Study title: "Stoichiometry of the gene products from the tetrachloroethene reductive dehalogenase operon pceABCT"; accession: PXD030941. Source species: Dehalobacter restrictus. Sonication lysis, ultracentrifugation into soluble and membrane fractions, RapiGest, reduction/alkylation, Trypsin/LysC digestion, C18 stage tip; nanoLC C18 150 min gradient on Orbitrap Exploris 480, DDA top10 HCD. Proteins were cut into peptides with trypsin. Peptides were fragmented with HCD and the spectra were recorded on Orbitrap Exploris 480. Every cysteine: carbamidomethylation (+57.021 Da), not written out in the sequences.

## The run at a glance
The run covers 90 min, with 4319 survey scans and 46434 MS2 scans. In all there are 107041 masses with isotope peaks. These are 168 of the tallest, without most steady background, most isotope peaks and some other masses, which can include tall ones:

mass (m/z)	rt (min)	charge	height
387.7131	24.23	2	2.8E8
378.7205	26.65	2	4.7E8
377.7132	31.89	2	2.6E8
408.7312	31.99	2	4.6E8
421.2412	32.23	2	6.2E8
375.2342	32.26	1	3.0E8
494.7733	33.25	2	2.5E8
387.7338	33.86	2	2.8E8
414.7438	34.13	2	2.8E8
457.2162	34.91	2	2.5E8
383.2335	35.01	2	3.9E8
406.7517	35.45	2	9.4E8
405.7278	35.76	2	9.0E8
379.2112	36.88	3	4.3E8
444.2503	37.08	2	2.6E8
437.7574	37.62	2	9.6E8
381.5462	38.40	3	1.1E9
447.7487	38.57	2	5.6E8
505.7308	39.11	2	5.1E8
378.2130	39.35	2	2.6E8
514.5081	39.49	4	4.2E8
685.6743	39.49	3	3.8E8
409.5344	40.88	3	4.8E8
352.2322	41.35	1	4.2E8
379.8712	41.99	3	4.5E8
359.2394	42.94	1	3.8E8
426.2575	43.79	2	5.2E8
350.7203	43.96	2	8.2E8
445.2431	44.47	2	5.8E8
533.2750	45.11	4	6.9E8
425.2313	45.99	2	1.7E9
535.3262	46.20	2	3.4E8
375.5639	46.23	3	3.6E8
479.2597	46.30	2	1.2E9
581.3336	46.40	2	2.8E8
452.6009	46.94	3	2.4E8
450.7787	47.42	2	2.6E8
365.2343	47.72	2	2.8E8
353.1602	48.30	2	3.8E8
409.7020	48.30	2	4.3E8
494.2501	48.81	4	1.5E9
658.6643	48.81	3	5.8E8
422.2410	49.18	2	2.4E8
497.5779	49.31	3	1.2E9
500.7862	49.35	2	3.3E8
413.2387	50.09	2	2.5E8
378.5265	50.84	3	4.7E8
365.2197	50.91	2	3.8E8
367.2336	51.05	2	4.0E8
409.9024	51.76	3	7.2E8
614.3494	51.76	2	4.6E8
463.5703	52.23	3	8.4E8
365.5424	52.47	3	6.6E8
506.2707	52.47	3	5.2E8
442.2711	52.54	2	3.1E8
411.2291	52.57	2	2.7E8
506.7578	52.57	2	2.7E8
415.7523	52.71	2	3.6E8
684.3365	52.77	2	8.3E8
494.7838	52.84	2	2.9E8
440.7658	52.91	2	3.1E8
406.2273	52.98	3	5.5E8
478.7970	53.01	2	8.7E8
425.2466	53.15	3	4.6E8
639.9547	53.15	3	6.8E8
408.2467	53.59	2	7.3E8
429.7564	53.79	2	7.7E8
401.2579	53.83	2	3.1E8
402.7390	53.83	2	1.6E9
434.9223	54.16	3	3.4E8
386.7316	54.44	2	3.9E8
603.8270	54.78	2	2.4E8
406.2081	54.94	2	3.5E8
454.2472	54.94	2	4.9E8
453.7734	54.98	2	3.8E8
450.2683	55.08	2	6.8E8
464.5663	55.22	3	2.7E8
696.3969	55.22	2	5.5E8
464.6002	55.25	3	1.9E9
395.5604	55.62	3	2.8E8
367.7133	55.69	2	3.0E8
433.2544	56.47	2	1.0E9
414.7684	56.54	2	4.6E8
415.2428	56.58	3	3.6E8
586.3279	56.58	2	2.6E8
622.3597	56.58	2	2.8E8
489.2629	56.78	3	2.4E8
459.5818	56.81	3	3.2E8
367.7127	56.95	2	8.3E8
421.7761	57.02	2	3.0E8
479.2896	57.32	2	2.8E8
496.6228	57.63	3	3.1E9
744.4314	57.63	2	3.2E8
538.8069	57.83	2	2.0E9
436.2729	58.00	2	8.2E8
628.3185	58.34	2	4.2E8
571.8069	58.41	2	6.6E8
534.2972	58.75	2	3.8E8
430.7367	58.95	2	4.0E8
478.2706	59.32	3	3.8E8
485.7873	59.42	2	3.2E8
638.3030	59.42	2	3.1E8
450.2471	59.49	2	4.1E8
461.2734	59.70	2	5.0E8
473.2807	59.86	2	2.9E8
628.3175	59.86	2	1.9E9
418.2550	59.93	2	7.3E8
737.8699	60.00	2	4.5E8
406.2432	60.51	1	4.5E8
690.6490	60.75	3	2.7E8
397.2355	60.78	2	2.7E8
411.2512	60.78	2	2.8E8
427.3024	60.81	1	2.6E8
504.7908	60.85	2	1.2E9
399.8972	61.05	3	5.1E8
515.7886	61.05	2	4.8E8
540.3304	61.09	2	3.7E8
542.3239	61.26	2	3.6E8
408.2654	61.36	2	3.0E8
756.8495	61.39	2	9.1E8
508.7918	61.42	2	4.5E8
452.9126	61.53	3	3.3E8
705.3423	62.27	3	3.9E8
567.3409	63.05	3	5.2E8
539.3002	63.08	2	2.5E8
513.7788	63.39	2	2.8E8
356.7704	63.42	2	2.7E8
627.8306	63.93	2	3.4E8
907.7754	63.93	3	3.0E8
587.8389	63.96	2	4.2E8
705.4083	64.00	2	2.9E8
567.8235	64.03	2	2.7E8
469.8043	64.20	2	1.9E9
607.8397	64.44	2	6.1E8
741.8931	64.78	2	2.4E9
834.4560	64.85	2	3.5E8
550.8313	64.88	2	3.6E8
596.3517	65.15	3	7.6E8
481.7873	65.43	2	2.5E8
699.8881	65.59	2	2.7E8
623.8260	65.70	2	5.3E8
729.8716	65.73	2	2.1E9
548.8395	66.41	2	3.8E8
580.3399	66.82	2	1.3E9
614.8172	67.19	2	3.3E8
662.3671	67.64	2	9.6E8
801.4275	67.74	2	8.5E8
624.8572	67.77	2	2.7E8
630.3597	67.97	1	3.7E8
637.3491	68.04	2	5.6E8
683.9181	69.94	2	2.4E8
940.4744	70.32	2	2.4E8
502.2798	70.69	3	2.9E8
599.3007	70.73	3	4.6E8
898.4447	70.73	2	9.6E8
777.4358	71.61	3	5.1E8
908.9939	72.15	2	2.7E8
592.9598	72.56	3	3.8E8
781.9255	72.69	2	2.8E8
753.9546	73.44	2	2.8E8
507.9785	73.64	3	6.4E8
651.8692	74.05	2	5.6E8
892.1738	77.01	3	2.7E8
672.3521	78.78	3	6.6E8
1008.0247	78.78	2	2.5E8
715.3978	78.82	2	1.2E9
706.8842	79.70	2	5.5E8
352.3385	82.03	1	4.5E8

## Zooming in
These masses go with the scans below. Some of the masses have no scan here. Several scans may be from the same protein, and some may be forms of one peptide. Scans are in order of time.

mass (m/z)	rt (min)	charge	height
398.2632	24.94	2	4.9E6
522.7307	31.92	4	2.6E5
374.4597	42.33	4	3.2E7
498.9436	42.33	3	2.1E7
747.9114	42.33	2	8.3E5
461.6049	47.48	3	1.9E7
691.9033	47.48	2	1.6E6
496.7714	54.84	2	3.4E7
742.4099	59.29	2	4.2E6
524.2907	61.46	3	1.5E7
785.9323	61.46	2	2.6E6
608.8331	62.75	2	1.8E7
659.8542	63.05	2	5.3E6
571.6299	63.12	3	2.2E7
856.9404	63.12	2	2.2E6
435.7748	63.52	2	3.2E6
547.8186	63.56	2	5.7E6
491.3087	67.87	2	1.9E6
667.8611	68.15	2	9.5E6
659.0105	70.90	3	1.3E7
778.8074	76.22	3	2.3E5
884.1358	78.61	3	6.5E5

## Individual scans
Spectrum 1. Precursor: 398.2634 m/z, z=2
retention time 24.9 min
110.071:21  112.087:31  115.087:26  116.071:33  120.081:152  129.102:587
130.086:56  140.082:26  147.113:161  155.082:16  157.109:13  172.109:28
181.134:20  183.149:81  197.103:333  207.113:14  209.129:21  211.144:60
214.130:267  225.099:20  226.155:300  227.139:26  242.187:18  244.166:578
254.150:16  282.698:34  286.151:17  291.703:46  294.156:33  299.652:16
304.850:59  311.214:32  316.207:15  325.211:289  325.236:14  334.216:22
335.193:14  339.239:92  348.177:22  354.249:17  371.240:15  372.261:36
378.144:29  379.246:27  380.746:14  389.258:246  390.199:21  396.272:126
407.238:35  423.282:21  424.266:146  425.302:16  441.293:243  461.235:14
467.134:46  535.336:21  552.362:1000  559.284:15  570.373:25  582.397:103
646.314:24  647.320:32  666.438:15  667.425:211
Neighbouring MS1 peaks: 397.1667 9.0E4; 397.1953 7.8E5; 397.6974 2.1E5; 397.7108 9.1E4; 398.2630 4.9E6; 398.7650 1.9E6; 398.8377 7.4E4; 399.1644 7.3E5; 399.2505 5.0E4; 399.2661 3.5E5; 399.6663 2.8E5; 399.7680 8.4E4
Leading candidate: GRPIKPK
Posterior probability: 0.90
Interpreted peaks: y1 at 147.113; y2 at 244.166; y3 at 372.261; y5 at 582.397; y5++ at 291.703; b2 at 214.130; b4 at 424.266; b5 at 552.362; b6++ at 325.211; y1-H2O at 129.102; y1-NH3 at 130.086; y2-H2O at 226.155; y2-NH3 at 227.139; y3-H2O at 354.249; b2-NH3 at 197.103; b3-NH3 at 294.156; b4-NH3 at 407.238; b5-NH3 at 535.336; b6-H2O++ at 316.207; a4 at 396.272; prec-H2O++ at 389.258; internal-PI-CO at 183.149; internal-PI at 211.144; internal-IK at 242.187; internal-PIK at 339.239; immonium R-NH3 at 112.087

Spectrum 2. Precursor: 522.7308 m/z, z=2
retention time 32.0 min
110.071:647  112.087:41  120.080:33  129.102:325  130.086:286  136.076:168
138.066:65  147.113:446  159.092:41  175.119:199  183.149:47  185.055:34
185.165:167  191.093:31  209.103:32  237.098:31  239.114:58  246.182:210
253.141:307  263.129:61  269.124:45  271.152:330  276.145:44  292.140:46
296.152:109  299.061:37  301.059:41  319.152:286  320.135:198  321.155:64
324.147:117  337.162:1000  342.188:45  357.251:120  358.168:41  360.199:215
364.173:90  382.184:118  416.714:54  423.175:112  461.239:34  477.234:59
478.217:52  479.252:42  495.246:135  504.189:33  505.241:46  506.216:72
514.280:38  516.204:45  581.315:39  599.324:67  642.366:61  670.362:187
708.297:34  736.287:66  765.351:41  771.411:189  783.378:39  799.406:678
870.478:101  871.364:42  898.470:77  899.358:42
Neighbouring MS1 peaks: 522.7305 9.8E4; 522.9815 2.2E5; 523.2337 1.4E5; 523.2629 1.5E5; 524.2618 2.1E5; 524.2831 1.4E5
Leading candidate: unassigned

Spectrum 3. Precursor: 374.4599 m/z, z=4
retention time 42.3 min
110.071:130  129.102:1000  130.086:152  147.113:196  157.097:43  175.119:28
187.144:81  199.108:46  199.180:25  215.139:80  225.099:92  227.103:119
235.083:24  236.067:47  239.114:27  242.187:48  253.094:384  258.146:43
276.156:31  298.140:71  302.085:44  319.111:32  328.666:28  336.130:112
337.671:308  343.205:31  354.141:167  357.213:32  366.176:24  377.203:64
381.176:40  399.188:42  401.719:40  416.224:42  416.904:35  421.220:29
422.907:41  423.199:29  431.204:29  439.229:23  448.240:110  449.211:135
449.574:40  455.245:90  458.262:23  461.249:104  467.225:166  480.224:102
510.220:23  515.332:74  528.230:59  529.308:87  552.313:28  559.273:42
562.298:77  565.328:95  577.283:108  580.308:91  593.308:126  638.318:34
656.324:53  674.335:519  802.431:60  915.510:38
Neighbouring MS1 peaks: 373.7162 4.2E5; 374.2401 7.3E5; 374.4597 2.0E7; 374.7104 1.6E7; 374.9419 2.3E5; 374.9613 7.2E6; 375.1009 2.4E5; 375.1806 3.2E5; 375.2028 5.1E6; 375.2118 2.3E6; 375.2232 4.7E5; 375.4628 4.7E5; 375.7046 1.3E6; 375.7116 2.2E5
Leading candidate: IDHTLLKPEATEK
Posterior probability: 0.99
Interpreted peaks: y1 at 147.113; y2 at 276.156; y3 at 377.203; y4 at 448.240; y5 at 577.283; y6 at 674.335; y6++ at 337.671; y7 at 802.431; y7++ at 401.719; y8 at 915.510; y8++ at 458.262; y10++ at 565.328; y11+++ at 422.907; y12+++ at 461.249; b3 at 366.176; b4 at 467.225; b5 at 580.308; y1-H2O at 129.102; y1-NH3 at 130.086; y2-H2O at 258.146; y5-H2O at 559.273; y6-H2O at 656.324; y6-H2O++ at 328.666; b4-H2O at 449.211; b5-H2O at 562.298; a4 at 439.229; a5 at 552.313; internal-TL-CO at 187.144; internal-PE-CO at 199.108; internal-TL at 215.139; internal-DH-CO at 225.099; internal-PE at 227.103; internal-HT at 239.114; internal-LK at 242.187; internal-DH at 253.094; internal-PEA at 298.140; internal-DHT-H2O at 336.130; internal-DHT at 354.141; internal-PEAT at 399.188; internal-PEATE at 528.230; immonium H at 110.071

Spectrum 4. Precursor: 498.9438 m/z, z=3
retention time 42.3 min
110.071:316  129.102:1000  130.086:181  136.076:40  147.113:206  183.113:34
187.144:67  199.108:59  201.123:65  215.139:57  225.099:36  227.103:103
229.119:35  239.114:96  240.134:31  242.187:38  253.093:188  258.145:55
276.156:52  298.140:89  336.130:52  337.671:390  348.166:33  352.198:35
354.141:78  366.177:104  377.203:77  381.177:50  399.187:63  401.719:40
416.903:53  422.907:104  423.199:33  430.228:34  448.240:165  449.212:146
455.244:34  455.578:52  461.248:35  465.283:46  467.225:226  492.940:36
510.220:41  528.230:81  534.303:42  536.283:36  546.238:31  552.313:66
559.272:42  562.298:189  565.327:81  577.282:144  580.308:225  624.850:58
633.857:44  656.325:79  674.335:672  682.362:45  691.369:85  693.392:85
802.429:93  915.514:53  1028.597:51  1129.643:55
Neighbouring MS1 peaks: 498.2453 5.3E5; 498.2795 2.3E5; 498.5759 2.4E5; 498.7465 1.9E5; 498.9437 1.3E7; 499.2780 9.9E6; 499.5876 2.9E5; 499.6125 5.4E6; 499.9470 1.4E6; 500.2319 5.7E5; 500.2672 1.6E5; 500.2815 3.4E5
The same neutral mass as scan 3, in a different charge state and at about the same time. Recurring here: scan 3's y6, y6++, y7, y7++, y8, y10++, y11+++ and y12+++.
Leading candidate: IDHTLLKPEATEK
Posterior probability: 0.99
Interpreted peaks: y1 at 147.113; y2 at 276.156; y3 at 377.203; y4 at 448.240; y5 at 577.282; y6 at 674.335; y6++ at 337.671; y7 at 802.429; y7++ at 401.719; y8 at 915.514; y9 at 1028.597; y10 at 1129.643; y10++ at 565.327; y11++ at 633.857; y11+++ at 422.907; y12++ at 691.369; y12+++ at 461.248; b2 at 229.119; b3 at 366.177; b4 at 467.225; b5 at 580.308; b6 at 693.392; y1-H2O at 129.102; y1-NH3 at 130.086; y2-H2O at 258.145; y4-H2O at 430.228; y5-H2O at 559.272; y6-H2O at 656.325; y11-H2O++ at 624.850; y12-H2O++ at 682.362; b3-H2O at 348.166; b4-H2O at 449.212; b5-H2O at 562.298; a2 at 201.123; a5 at 552.313; prec-H2O+++ at 492.940; internal-TL-CO at 187.144; internal-PE-CO at 199.108; internal-TL at 215.139; internal-DH-CO at 225.099; internal-PE at 227.103; internal-HT at 239.114; internal-LK at 242.187; internal-DH at 253.093; internal-PEA at 298.140; internal-DHT-H2O at 336.130; internal-HTL at 352.198; internal-DHT at 354.141; internal-PEAT at 399.187; internal-HTLL at 465.283; internal-PEATE at 528.230; immonium H at 110.071

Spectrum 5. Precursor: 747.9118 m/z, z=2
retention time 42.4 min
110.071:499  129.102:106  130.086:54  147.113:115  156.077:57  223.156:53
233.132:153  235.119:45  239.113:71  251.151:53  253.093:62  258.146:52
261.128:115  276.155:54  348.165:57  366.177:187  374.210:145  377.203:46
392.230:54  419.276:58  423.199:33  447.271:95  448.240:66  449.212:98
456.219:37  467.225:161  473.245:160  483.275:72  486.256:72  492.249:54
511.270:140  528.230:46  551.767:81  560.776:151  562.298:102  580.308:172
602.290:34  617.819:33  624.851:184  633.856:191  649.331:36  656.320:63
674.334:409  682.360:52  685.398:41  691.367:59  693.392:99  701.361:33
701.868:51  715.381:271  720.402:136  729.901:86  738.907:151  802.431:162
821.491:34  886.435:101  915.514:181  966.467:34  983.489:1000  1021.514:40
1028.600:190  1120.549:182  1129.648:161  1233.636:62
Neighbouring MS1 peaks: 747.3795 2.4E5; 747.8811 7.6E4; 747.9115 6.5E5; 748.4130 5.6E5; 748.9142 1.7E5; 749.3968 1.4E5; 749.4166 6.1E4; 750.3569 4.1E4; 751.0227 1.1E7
The same neutral mass as scan 4, in a different charge state and at about the same time. Shared peaks include that scan's y4, y6, y7, y8, y9, y10, y11++ and y12++.
Leading candidate: IDHTLLKPEATEK
Posterior probability: 0.99
Interpreted peaks: y1 at 147.113; y2 at 276.155; y3 at 377.203; y4 at 448.240; y6 at 674.334; y7 at 802.431; y8 at 915.514; y9 at 1028.600; y10 at 1129.648; y11++ at 633.856; y12++ at 691.367; b3 at 366.177; b4 at 467.225; b5 at 580.308; b6 at 693.392; b7 at 821.491; y1-H2O at 129.102; y1-NH3 at 130.086; y2-H2O at 258.146; y6-H2O at 656.320; y11-H2O++ at 624.851; y12-H2O++ at 682.360; b3-H2O at 348.165; b4-H2O at 449.212; b5-H2O at 562.298; prec-H2O++ at 738.907; internal-HT at 239.113; internal-DH at 253.093; internal-PEATE at 528.230; immonium H at 110.071
Likely co-fragmented peptide: M[Oxidation]IIHPGQVEPSNR, 2+, precursor 747.38. Ions: b2 at 261.128; b3 at 374.210; y4 at 473.245; b4 at 511.270; y5 at 602.290; y6 at 701.361; y8 at 886.435; y9 at 983.489; b9 at 1021.514; y10 at 1120.549; y11 at 1233.636

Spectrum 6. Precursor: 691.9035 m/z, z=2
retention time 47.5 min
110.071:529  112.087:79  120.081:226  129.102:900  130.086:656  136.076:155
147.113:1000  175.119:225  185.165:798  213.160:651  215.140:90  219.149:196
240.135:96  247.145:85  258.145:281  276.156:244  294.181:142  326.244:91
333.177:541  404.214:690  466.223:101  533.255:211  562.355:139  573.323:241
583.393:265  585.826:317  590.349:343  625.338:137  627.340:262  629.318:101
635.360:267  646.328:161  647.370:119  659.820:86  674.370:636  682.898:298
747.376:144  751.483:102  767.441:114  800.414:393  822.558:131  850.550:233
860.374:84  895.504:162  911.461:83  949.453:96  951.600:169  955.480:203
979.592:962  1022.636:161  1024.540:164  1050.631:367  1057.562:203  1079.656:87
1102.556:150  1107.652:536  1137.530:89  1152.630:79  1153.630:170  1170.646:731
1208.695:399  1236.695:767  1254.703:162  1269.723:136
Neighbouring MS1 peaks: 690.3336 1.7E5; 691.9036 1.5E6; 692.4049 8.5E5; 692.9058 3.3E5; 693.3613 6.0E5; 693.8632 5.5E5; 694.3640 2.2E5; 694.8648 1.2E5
Leading candidate: IVLTRPAVEAGEK
Posterior probability: 0.99
Interpreted peaks: y1 at 147.113; y2 at 276.156; y3 at 333.177; y4 at 404.214; y5 at 533.255; y8 at 800.414; y10 at 1057.562; y11 at 1170.646; y11++ at 585.826; y12 at 1269.723; y12++ at 635.360; b2 at 213.160; b3 at 326.244; b5 at 583.393; b7 at 751.483; b8 at 850.550; b9 at 979.592; b10 at 1050.631; b11 at 1107.652; b12 at 1236.695; y1-H2O at 129.102; y1-NH3 at 130.086; y2-H2O at 258.145; y11-H2O at 1152.630; y11-NH3 at 1153.630; a2 at 185.165; a8 at 822.558; a9 at 951.600; a10 at 1022.636; a11 at 1079.656; a12 at 1208.695; prec-H2O++ at 682.898; internal-LT at 215.140; immonium R-NH3 at 112.087

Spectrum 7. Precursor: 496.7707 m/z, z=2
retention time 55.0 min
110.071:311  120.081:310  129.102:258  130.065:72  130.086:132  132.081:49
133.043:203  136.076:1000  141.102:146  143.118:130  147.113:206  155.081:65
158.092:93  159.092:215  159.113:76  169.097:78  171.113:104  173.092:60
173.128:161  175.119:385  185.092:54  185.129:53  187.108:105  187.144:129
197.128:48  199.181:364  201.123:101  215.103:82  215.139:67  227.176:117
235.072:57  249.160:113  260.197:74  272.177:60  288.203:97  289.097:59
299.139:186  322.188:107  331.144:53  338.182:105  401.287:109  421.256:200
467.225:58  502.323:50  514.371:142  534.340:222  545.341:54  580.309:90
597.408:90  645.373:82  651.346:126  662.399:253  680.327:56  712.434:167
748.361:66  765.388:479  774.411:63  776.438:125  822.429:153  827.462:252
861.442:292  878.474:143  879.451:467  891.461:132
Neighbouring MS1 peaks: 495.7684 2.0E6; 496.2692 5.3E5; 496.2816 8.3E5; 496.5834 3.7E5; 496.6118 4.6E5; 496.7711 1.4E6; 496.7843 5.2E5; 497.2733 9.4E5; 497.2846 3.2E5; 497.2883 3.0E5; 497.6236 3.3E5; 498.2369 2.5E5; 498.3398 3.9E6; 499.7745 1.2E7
Leading candidate: LGCQIVFR
Posterior probability: 0.99
Interpreted peaks: y1 at 175.119; y2 at 322.188; y3 at 421.256; y4 at 534.340; y5 at 662.399; y6 at 822.429; y7 at 879.451; b2 at 171.113; b3 at 331.144; y1-NH3 at 158.092; y5-NH3 at 645.373; a2 at 143.118; immonium F at 120.081; immonium C(cam) at 133.043
Likely co-fragmented peptide: ILNALEYR, 2+, precursor 496.28. Ions: b2 at 227.176; y2 at 338.182; y3 at 467.225; y4 at 580.309; y5 at 651.346; y6 at 765.388; y7 at 878.474

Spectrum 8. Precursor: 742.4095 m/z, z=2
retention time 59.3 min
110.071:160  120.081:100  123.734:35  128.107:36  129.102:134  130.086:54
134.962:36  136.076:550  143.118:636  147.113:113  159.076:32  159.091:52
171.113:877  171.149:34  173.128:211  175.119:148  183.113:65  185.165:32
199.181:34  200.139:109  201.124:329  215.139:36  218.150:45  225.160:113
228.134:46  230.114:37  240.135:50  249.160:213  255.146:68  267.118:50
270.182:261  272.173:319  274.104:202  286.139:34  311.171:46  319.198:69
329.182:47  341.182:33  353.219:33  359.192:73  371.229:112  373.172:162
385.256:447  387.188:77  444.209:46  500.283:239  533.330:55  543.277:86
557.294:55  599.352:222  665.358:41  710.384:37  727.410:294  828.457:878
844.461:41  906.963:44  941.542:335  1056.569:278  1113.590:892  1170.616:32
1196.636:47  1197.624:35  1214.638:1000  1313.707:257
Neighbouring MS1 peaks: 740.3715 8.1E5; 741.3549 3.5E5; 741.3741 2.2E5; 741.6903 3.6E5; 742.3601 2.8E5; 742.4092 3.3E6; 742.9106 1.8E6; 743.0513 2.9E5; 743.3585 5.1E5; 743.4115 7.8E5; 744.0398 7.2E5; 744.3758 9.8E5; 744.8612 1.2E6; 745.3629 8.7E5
Leading candidate: AVVTGDITQVDLPR
Posterior probability: 0.99
Interpreted peaks: y1 at 175.119; y2 at 272.173; y3 at 385.256; y4 at 500.283; y5 at 599.352; y6 at 727.410; y7 at 828.457; y8 at 941.542; y9 at 1056.569; y10 at 1113.590; y10++ at 557.294; y11 at 1214.638; y12 at 1313.707; b2 at 171.113; b3 at 270.182; b4 at 371.229; b6 at 543.277; y2-NH3 at 255.146; y6-NH3 at 710.384; y11-H2O at 1196.636; b4-H2O at 353.219; a2 at 143.118; internal-TG at 159.076; internal-VT-CO at 173.128; internal-VT-H2O at 183.113; internal-QV-CO at 200.139; internal-VT at 201.124; internal-IT at 215.139; internal-QV at 228.134; internal-TQ at 230.114; internal-TGD at 274.104; internal-GDI at 286.139; internal-TQV-H2O at 311.171; internal-TQV at 329.182; internal-VTGD at 373.172; internal-TGDI at 387.188; internal-TQVD at 444.209

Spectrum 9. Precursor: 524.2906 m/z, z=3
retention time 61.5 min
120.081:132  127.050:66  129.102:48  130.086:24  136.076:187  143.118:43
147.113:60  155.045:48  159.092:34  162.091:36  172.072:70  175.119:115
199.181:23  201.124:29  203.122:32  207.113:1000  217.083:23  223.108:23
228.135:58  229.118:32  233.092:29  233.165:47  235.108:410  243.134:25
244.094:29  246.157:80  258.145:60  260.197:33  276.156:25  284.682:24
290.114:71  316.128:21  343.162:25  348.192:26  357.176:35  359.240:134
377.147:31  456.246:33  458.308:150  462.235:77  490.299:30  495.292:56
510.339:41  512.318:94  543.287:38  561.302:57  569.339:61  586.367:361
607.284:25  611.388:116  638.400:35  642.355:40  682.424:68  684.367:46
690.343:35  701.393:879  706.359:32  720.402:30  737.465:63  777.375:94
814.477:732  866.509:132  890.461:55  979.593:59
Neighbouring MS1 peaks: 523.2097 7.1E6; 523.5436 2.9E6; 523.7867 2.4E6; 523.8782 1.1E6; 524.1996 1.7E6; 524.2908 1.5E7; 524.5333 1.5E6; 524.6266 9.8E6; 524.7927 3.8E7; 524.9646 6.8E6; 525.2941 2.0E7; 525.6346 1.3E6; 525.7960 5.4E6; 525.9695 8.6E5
Leading candidate: GNYSGLIEVQHILK
Posterior probability: 0.90
Interpreted peaks: y1 at 147.113; y2 at 260.197; y4 at 510.339; y5 at 638.400; y6 at 737.465; y7 at 866.509; y8 at 979.593; y8++ at 490.299; b2 at 172.072; y1-H2O at 129.102; y1-NH3 at 130.086; b2-NH3 at 155.045; immonium Y at 136.076

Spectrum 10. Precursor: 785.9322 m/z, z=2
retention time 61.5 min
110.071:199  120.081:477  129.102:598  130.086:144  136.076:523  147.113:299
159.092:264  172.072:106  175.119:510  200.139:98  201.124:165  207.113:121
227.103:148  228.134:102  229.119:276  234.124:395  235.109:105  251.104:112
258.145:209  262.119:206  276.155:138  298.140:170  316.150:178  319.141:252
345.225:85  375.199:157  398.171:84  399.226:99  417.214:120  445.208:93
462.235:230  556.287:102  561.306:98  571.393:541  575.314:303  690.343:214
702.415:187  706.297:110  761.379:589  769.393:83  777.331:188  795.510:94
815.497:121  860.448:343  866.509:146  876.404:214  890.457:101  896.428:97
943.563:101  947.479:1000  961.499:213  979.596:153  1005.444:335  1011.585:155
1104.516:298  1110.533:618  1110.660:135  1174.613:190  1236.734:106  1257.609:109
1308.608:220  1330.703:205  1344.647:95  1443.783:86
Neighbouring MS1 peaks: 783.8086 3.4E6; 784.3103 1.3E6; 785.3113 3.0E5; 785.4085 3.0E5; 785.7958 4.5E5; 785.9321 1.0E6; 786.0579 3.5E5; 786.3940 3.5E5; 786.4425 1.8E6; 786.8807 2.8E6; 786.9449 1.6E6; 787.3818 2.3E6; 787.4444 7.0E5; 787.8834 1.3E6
The same neutral mass as scan 9, at another charge and at about the same time. The peaks in common include scan 9's b2, y1, y7 and y8.
Leading candidate: GNYSGLIEVQHILK
Posterior probability: 0.90
Interpreted peaks: y1 at 147.113; y7 at 866.509; y8 at 979.596; y11 at 1236.734; b2 at 172.072; y1-H2O at 129.102; y1-NH3 at 130.086; immonium H at 110.071; immonium Y at 136.076
Likely co-fragmented peptide: LDSFYSVADTEIGR, 2+, precursor 786.88. Ions: y1 at 175.119; b2 at 229.119; b3 at 316.150; y3 at 345.225; y5 at 575.314; y6 at 690.343; y7 at 761.379; y8 at 860.448; y9 at 947.479; y11 at 1257.609; y12 at 1344.647

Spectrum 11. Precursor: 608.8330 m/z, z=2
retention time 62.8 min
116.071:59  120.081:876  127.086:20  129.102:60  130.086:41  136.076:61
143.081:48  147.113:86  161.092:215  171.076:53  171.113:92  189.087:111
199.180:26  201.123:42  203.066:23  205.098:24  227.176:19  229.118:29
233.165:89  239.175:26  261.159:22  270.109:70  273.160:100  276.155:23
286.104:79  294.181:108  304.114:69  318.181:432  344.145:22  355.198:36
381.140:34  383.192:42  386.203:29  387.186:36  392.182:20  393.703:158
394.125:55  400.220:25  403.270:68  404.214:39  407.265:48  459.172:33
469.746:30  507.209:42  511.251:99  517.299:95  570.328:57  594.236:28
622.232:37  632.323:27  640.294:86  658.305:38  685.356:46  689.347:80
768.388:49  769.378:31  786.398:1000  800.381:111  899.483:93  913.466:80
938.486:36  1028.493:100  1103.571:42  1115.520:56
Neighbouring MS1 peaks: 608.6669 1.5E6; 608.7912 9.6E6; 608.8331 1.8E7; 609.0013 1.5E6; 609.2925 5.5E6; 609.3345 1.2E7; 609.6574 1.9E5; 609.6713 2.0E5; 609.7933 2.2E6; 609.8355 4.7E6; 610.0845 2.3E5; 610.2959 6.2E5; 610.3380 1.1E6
Leading candidate: LGFLPGDLQEK
Posterior probability: 0.99
Interpreted peaks: y1 at 147.113; y2 at 276.155; y3 at 404.214; y4 at 517.299; y5 at 632.323; y6 at 689.347; y7 at 786.398; y7++ at 393.703; y8 at 899.483; y10 at 1103.571; b2 at 171.113; b3 at 318.181; y1-H2O at 129.102; y1-NH3 at 130.086; y3-H2O at 386.203; y3-NH3 at 387.186; y7-H2O at 768.388; y7-NH3 at 769.378; internal-DL-CO at 201.123; internal-GF at 205.098; internal-DL at 229.118; internal-FL-CO at 233.165; internal-FL at 261.159; internal-PGD at 270.109; internal-LPGD at 383.192; internal-PGDLQ at 511.251; internal-PGDLQE at 640.294; immonium F at 120.081
Likely co-fragmented peptide: TSDLDDYLFK, 2+, precursor 608.79. Ions: b2 at 189.087; y2 at 294.181; b3 at 304.114; y3 at 407.265; y4 at 570.328; y5 at 685.356; y6 at 800.381; y7 at 913.466; y8 at 1028.493; y9 at 1115.520

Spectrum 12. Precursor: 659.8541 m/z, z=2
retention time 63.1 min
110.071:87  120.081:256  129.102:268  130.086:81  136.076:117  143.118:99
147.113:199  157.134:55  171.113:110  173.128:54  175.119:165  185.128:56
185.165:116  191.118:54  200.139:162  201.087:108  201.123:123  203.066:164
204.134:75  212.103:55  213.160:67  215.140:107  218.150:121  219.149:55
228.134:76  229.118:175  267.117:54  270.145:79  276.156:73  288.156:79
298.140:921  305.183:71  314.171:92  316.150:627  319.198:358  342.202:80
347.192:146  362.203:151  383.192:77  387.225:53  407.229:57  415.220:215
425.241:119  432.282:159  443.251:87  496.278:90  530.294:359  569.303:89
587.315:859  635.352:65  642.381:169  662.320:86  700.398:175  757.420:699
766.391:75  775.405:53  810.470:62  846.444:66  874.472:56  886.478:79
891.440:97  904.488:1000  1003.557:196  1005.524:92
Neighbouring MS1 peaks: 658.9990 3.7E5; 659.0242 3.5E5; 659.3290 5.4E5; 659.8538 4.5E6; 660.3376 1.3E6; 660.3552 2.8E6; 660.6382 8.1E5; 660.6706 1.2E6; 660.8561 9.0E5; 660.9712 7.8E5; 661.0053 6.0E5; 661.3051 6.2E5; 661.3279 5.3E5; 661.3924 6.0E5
Leading candidate: DSLVFGIGPAGTGK
Posterior probability: 0.99
Interpreted peaks: y1 at 147.113; y2 at 204.134; y3 at 305.183; y4 at 362.203; y6 at 530.294; y7 at 587.315; y8 at 700.398; y9 at 757.420; y10 at 904.488; y11 at 1003.557; b2 at 203.066; b3 at 316.150; b4 at 415.220; y1-H2O at 129.102; y1-NH3 at 130.086; y7-H2O at 569.303; b3-H2O at 298.140; a3 at 288.156; a4 at 387.225; internal-GI-CO at 143.118; internal-GI at 171.113; internal-SL-CO at 173.128; internal-LV-CO at 185.165; internal-SL at 201.123; internal-LV at 213.160; internal-GIG at 228.134; immonium F at 120.081

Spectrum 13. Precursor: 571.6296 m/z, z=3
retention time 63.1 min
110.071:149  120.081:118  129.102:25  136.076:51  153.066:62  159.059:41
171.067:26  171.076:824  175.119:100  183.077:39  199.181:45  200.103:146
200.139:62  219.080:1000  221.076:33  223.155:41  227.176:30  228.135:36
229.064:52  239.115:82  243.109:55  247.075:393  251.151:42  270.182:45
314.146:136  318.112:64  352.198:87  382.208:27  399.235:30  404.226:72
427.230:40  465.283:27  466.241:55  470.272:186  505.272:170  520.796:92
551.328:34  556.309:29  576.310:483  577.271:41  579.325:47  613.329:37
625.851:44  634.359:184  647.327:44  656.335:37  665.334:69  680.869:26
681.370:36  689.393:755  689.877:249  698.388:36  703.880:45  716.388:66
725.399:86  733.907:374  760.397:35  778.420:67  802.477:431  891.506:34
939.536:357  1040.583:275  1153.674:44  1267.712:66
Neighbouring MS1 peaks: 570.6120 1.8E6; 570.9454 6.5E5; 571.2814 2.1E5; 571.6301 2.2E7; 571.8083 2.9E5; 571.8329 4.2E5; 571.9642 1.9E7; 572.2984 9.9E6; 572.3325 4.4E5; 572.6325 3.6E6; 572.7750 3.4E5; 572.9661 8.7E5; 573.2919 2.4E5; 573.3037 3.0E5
Leading candidate: DMAQNLTHIIATTQR
Posterior probability: 0.99
Interpreted peaks: y1 at 175.119; y3 at 404.226; y4 at 505.272; y5 at 576.310; y6 at 689.393; y7 at 802.477; y8 at 939.536; y8++ at 470.272; y9 at 1040.583; y9++ at 520.796; y10 at 1153.674; y11 at 1267.712; y11++ at 634.359; y12++ at 698.388; y13++ at 733.907; b2 at 247.075; b3 at 318.112; y11-NH3++ at 625.851; y12-NH3++ at 689.877; y13-NH3++ at 725.399; b2-H2O at 229.064; a2 at 219.080; internal-II-CO at 199.181; internal-AQ at 200.103; internal-NL-CO at 200.139; internal-HI-CO at 223.155; internal-II at 227.176; internal-NL at 228.135; internal-TH at 239.115; internal-QN at 243.109; internal-HI at 251.151; internal-AQN at 314.146; internal-LTH at 352.198; internal-AQNL at 427.230; internal-LTHI at 465.283; internal-NLTH at 466.241; immonium H at 110.071

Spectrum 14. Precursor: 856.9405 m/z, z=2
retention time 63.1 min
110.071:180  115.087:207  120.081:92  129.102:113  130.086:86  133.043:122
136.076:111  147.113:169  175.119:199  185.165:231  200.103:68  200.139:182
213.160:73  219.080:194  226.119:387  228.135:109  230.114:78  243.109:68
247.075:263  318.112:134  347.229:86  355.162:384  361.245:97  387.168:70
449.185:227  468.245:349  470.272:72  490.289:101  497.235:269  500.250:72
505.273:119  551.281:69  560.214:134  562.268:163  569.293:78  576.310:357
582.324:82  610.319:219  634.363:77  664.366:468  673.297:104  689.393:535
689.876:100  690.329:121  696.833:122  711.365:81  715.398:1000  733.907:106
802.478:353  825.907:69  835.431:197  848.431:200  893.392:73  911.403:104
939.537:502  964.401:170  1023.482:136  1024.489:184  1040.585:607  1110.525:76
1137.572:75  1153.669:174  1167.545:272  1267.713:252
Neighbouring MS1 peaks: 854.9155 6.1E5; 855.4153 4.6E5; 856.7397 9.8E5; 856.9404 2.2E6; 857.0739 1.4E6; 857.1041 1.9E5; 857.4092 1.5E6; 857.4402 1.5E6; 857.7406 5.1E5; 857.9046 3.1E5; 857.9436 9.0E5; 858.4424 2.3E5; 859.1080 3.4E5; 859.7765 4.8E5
Same neutral mass as scan 13, at another charge and at about the same time. Recurring here: scan 13's y7, y8, y8++, y9, y10, y11, y11++ and y13++.
Leading candidate: DMAQNLTHIIATTQR
Posterior probability: 0.99
Interpreted peaks: y1 at 175.119; y4 at 505.273; y5 at 576.310; y6 at 689.393; y7 at 802.478; y8 at 939.537; y8++ at 470.272; y9 at 1040.585; y10 at 1153.669; y11 at 1267.713; y11++ at 634.363; y13++ at 733.907; b2 at 247.075; b3 at 318.112; b5 at 560.214; b6 at 673.297; b8 at 911.403; b9 at 1024.489; b10 at 1137.572; b10++ at 569.293; y12-NH3++ at 689.876; b8-H2O at 893.392; a2 at 219.080; prec-NH3++ at 848.431; internal-AQ at 200.103; internal-NL-CO at 200.139; internal-NL at 228.135; internal-TQ at 230.114; internal-QN at 243.109; immonium H at 110.071

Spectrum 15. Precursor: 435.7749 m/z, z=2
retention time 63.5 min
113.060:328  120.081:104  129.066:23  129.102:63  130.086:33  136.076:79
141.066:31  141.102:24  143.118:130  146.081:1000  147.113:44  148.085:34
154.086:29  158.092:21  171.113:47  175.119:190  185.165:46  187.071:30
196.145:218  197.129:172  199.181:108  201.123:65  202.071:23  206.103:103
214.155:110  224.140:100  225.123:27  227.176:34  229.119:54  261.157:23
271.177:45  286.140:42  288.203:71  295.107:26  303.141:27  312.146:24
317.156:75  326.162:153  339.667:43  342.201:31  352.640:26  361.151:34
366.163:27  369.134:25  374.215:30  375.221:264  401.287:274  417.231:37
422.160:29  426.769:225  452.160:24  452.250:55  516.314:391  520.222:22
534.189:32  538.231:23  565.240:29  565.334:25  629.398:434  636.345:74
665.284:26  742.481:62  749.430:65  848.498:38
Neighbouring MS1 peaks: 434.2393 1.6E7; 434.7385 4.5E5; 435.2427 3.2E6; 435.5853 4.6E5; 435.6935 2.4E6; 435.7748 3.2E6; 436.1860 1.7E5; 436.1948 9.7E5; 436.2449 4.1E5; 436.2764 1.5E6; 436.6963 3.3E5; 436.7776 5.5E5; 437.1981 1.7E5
Leading candidate: QLLDLIR
Posterior probability: 0.98
Interpreted peaks: y1 at 175.119; y2 at 288.203; y3 at 401.287; y4 at 516.314; y5 at 629.398; y6 at 742.481; y1-NH3 at 158.092; y2-NH3 at 271.177; b2-H2O at 224.140; b2-NH3 at 225.123; b4-H2O at 452.250; b5-H2O at 565.334; a2 at 214.155; prec-H2O++ at 426.769; internal-LLD at 342.201

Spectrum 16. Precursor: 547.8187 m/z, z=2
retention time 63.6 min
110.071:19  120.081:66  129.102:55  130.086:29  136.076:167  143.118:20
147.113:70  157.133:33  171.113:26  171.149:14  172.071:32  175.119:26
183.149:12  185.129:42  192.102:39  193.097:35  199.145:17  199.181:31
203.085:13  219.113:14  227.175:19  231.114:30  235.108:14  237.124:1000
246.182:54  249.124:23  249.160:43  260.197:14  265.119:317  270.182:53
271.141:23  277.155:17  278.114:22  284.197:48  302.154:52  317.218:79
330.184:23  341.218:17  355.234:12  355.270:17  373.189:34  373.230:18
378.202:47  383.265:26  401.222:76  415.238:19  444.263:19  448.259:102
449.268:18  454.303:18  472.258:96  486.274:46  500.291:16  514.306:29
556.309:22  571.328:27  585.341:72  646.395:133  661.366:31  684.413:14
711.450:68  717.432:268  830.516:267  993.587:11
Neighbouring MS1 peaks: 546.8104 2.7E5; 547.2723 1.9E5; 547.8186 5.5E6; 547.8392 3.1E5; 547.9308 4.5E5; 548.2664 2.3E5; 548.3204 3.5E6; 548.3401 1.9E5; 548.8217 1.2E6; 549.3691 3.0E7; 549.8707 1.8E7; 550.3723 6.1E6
Leading candidate: TYLAVVMAVK
Posterior probability: 0.99
Interpreted peaks: y1 at 147.113; y2 at 246.182; y3 at 317.218; y4 at 448.259; y6 at 646.395; y7 at 717.432; y8 at 830.516; y9 at 993.587; b2 at 265.119; b3 at 378.202; y1-H2O at 129.102; y1-NH3 at 130.086; a2 at 237.124; internal-AV-CO at 143.118; internal-LA-CO at 157.133; internal-AV at 171.113; internal-VV-CO at 171.149; internal-LA at 185.129; internal-VV at 199.145; internal-MA at 203.085; internal-VM at 231.114; internal-YL-CO at 249.160; internal-AVV at 270.182; internal-YL at 277.155; internal-LAV at 284.197; internal-VMA at 302.154; internal-VVM at 330.184; internal-LAVV at 383.265; internal-AVVM at 401.222; immonium Y at 136.076

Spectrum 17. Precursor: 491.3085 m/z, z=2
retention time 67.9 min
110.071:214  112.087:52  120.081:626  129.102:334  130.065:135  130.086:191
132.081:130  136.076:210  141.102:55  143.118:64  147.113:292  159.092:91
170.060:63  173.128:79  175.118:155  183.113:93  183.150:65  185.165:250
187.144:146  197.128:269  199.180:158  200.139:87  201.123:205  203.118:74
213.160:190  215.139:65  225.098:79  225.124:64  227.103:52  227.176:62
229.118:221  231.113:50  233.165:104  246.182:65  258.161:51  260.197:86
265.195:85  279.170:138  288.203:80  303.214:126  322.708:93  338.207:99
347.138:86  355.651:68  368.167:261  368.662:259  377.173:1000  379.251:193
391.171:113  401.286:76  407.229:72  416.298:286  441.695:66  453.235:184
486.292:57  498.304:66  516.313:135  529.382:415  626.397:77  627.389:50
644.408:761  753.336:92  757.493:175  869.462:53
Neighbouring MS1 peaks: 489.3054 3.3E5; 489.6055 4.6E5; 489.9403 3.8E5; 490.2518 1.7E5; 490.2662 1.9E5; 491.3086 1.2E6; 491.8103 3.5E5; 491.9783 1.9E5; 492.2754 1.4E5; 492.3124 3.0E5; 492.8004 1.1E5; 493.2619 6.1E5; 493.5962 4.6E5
Leading candidate: [Gln->pyro-Glu]-QLLDLIRK
Posterior probability: 0.99
Interpreted peaks: y1 at 147.113; y2 at 303.214; y3 at 416.298; y4 at 529.382; y4++ at 265.195; y5 at 644.408; y5++ at 322.708; y6 at 757.493; y6++ at 379.251; b2 at 225.124; b3 at 338.207; b4 at 453.235; y1-H2O at 129.102; y1-NH3 at 130.086; y5-H2O at 626.397; y5-NH3 at 627.389; a2 at 197.128; internal-DLIR at 498.304; immonium R-NH3 at 112.087

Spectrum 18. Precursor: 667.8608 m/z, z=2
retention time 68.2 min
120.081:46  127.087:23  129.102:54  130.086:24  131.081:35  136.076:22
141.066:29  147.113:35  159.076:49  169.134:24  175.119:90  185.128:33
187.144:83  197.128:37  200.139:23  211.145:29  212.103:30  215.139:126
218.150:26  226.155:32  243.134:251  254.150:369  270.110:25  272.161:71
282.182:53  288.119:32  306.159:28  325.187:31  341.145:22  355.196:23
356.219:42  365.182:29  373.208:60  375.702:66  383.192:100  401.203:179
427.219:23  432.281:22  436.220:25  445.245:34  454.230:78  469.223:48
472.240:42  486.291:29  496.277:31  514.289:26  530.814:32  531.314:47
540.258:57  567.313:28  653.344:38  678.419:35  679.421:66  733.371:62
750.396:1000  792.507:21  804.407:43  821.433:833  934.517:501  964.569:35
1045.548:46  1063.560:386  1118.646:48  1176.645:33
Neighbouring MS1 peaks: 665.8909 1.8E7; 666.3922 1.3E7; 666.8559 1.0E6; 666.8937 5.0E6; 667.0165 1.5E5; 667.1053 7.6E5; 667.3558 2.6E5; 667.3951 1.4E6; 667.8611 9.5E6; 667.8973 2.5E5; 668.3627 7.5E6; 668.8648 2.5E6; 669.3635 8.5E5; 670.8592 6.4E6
Leading candidate: GTIEIAPLAYMR
Posterior probability: 0.99
Interpreted peaks: y1 at 175.119; y2 at 306.159; y3 at 469.223; y4 at 540.258; y5 at 653.344; y6 at 750.396; y6++ at 375.702; y7 at 821.433; y8 at 934.517; y9 at 1063.560; y10 at 1176.645; b2 at 159.076; b3 at 272.161; b4 at 401.203; b5 at 514.289; y6-NH3 at 733.371; y7-NH3 at 804.407; y9-H2O at 1045.548; b2-H2O at 141.066; b3-H2O at 254.150; b4-H2O at 383.192; b5-H2O at 496.277; b6-H2O at 567.313; a2 at 131.081; a4 at 373.208; a5 at 486.291; internal-IA at 185.128; internal-TI-CO at 187.144; internal-TI-H2O at 197.128; internal-PL at 211.145; internal-TI at 215.139; internal-IE at 243.134; internal-IAP at 282.182; internal-IEI at 356.219; internal-PLAY at 445.245; immonium Y at 136.076

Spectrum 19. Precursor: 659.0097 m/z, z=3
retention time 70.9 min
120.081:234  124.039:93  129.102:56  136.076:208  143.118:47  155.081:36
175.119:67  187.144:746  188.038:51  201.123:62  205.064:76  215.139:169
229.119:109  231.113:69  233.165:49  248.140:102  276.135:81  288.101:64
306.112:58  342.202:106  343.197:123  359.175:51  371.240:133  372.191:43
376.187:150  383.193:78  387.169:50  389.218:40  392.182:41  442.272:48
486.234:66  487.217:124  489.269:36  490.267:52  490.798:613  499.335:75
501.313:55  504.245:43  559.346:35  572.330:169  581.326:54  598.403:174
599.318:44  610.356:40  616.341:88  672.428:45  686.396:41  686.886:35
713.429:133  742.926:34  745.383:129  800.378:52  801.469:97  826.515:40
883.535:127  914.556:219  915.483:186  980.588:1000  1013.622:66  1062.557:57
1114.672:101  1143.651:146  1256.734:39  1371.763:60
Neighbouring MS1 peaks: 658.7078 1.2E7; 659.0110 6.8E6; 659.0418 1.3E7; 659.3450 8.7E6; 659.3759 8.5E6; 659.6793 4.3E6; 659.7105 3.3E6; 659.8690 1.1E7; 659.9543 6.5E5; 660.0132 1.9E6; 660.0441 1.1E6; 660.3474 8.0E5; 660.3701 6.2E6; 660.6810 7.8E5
Leading candidate: DKEEALNLFGLEDVNLR
Posterior probability: 0.90
Interpreted peaks: y1 at 175.119; y4 at 501.313; y5 at 616.341; y6 at 745.383; y8 at 915.483; y9 at 1062.557; b7 at 800.378; y5-NH3 at 599.318; b7-NH3++ at 392.182; immonium F at 120.081
Likely co-fragmented peptide: TIQFLDLYPGLDVKPVR, 3+, precursor 658.71. Ions: b2 at 215.139; b3 at 343.197; y3 at 371.240; b4 at 490.267; y4 at 499.335; y5 at 598.403; y6 at 713.429; y7 at 826.515; y8 at 883.535; y9 at 980.588; y10 at 1143.651; y11 at 1256.734; y12 at 1371.763

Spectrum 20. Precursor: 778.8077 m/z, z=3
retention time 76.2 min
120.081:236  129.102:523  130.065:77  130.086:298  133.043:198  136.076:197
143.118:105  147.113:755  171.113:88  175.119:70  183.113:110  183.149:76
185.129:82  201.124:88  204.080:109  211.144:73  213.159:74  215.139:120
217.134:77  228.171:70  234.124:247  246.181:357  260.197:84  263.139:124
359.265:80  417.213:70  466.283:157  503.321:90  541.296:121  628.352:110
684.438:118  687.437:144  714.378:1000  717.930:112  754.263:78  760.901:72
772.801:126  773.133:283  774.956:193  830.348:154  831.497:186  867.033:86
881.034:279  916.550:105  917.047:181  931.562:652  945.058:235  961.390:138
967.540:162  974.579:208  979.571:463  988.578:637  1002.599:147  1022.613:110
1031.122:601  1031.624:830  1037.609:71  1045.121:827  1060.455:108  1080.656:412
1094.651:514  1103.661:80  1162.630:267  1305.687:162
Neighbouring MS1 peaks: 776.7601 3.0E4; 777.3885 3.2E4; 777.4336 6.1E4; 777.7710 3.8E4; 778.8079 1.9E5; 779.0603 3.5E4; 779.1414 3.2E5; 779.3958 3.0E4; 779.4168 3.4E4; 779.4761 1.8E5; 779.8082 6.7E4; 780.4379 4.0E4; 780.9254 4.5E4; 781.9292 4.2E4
Leading candidate: no peptide assigned

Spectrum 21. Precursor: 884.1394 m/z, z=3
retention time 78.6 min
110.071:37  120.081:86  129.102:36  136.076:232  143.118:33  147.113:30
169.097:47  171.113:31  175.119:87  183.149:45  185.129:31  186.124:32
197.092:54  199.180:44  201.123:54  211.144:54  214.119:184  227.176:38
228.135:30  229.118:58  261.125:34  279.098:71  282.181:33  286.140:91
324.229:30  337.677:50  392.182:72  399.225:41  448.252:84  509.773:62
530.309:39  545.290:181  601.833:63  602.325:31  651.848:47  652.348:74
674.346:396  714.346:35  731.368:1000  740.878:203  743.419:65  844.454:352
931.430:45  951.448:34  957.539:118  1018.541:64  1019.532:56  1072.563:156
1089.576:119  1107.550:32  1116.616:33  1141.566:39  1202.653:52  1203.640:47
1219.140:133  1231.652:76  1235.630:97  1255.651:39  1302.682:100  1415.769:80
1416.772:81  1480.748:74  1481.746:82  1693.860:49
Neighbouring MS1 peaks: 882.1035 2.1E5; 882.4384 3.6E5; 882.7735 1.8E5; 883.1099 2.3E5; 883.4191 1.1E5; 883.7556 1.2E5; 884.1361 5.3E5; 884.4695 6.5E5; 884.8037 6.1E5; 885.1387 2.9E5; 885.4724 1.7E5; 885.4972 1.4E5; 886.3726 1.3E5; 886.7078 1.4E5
Leading candidate: VNPYLRPLYDALYDLLGPETTAR
Posterior probability: 0.90
Interpreted peaks: y1 at 175.119; y4 at 448.252; y6 at 674.346; y6++ at 337.677; y7 at 731.368; y8 at 844.454; y9 at 957.539; y10 at 1072.563; y11 at 1235.630; y21++ at 1219.140; b2 at 214.119; b6 at 743.419; b9 at 1116.616; b10 at 1231.652; b11 at 1302.682; b11++ at 651.848; b12 at 1415.769; b14 at 1693.860; y7-NH3 at 714.346; b2-NH3 at 197.092; a2 at 186.124; internal-LG-CO at 143.118; internal-LG at 171.113; internal-PL-CO at 183.149; internal-AL at 185.129; internal-LL-CO at 199.180; internal-DL-CO at 201.123; internal-PL at 211.144; internal-LL at 227.176; internal-DL at 229.118; internal-PY at 261.125; internal-YD at 279.098; internal-LYD at 392.182; internal-DLLG at 399.225; internal-PYLR at 530.309; immonium Y at 136.076; b11++ M+1 at 652.348; b12 M+1 at 1416.772

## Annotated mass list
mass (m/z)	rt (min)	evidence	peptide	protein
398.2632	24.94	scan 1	GRPIKPK	PhoH-like protein (A0A857DGU7)
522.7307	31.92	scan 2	unknown	-
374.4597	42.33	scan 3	IDHTLLKPEATEK	-
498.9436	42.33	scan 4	IDHTLLKPEATEK	-
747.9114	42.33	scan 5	IDHTLLKPEATEK	-
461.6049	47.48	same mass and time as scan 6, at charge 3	IVLTRPAVEAGEK	PhoH-like protein (A0A857DGU7)
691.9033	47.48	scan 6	IVLTRPAVEAGEK	PhoH-like protein (A0A857DGU7)
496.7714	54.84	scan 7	LGCQIVFR	PhoH-like protein (A0A857DGU7)
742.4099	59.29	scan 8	AVVTGDITQVDLPR	PhoH-like protein (A0A857DGU7)
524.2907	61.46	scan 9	GNYSGLIEVQHILK	PhoH-like protein (A0A857DGU7)
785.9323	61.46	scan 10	GNYSGLIEVQHILK	PhoH-like protein (A0A857DGU7)
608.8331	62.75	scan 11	LGFLPGDLQEK	PhoH-like protein (A0A857DGU7)
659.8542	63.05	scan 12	DSLVFGIGPAGTGK	PhoH-like protein (A0A857DGU7)
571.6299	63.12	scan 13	DMAQNLTHIIATTQR	PhoH-like protein (A0A857DGU7)
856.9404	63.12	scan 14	DMAQNLTHIIATTQR	PhoH-like protein (A0A857DGU7)
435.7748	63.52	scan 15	QLLDLIR	PhoH-like protein (A0A857DGU7)
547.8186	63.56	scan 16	TYLAVVMAVK	PhoH-like protein (A0A857DGU7)
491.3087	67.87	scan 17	[Gln->pyro-Glu]-QLLDLIRK	PhoH-like protein (A0A857DGU7)
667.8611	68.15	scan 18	GTIEIAPLAYMR	PhoH-like protein (A0A857DGU7)
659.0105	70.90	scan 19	DKEEALNLFGLEDVNLR	PhoH-like protein (A0A857DGU7)
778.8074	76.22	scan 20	unknown	-
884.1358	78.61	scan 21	VNPYLRPLYDALYDLLGPETTAR	PhoH-like protein (A0A857DGU7)

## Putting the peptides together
- Scans 1, 6, 7, 8, 9, 10, 11, 12, 13, 14, 15, 16, 17, 18, 19 and 21: 14 peptides of PhoH-like protein (GQ588_03310, A0A857DGU7). These scans cover residues 11-27, 33-40, 62-69, 92-113, 127-150, 160-206, 211-222 and 257-284 of its 326 residues.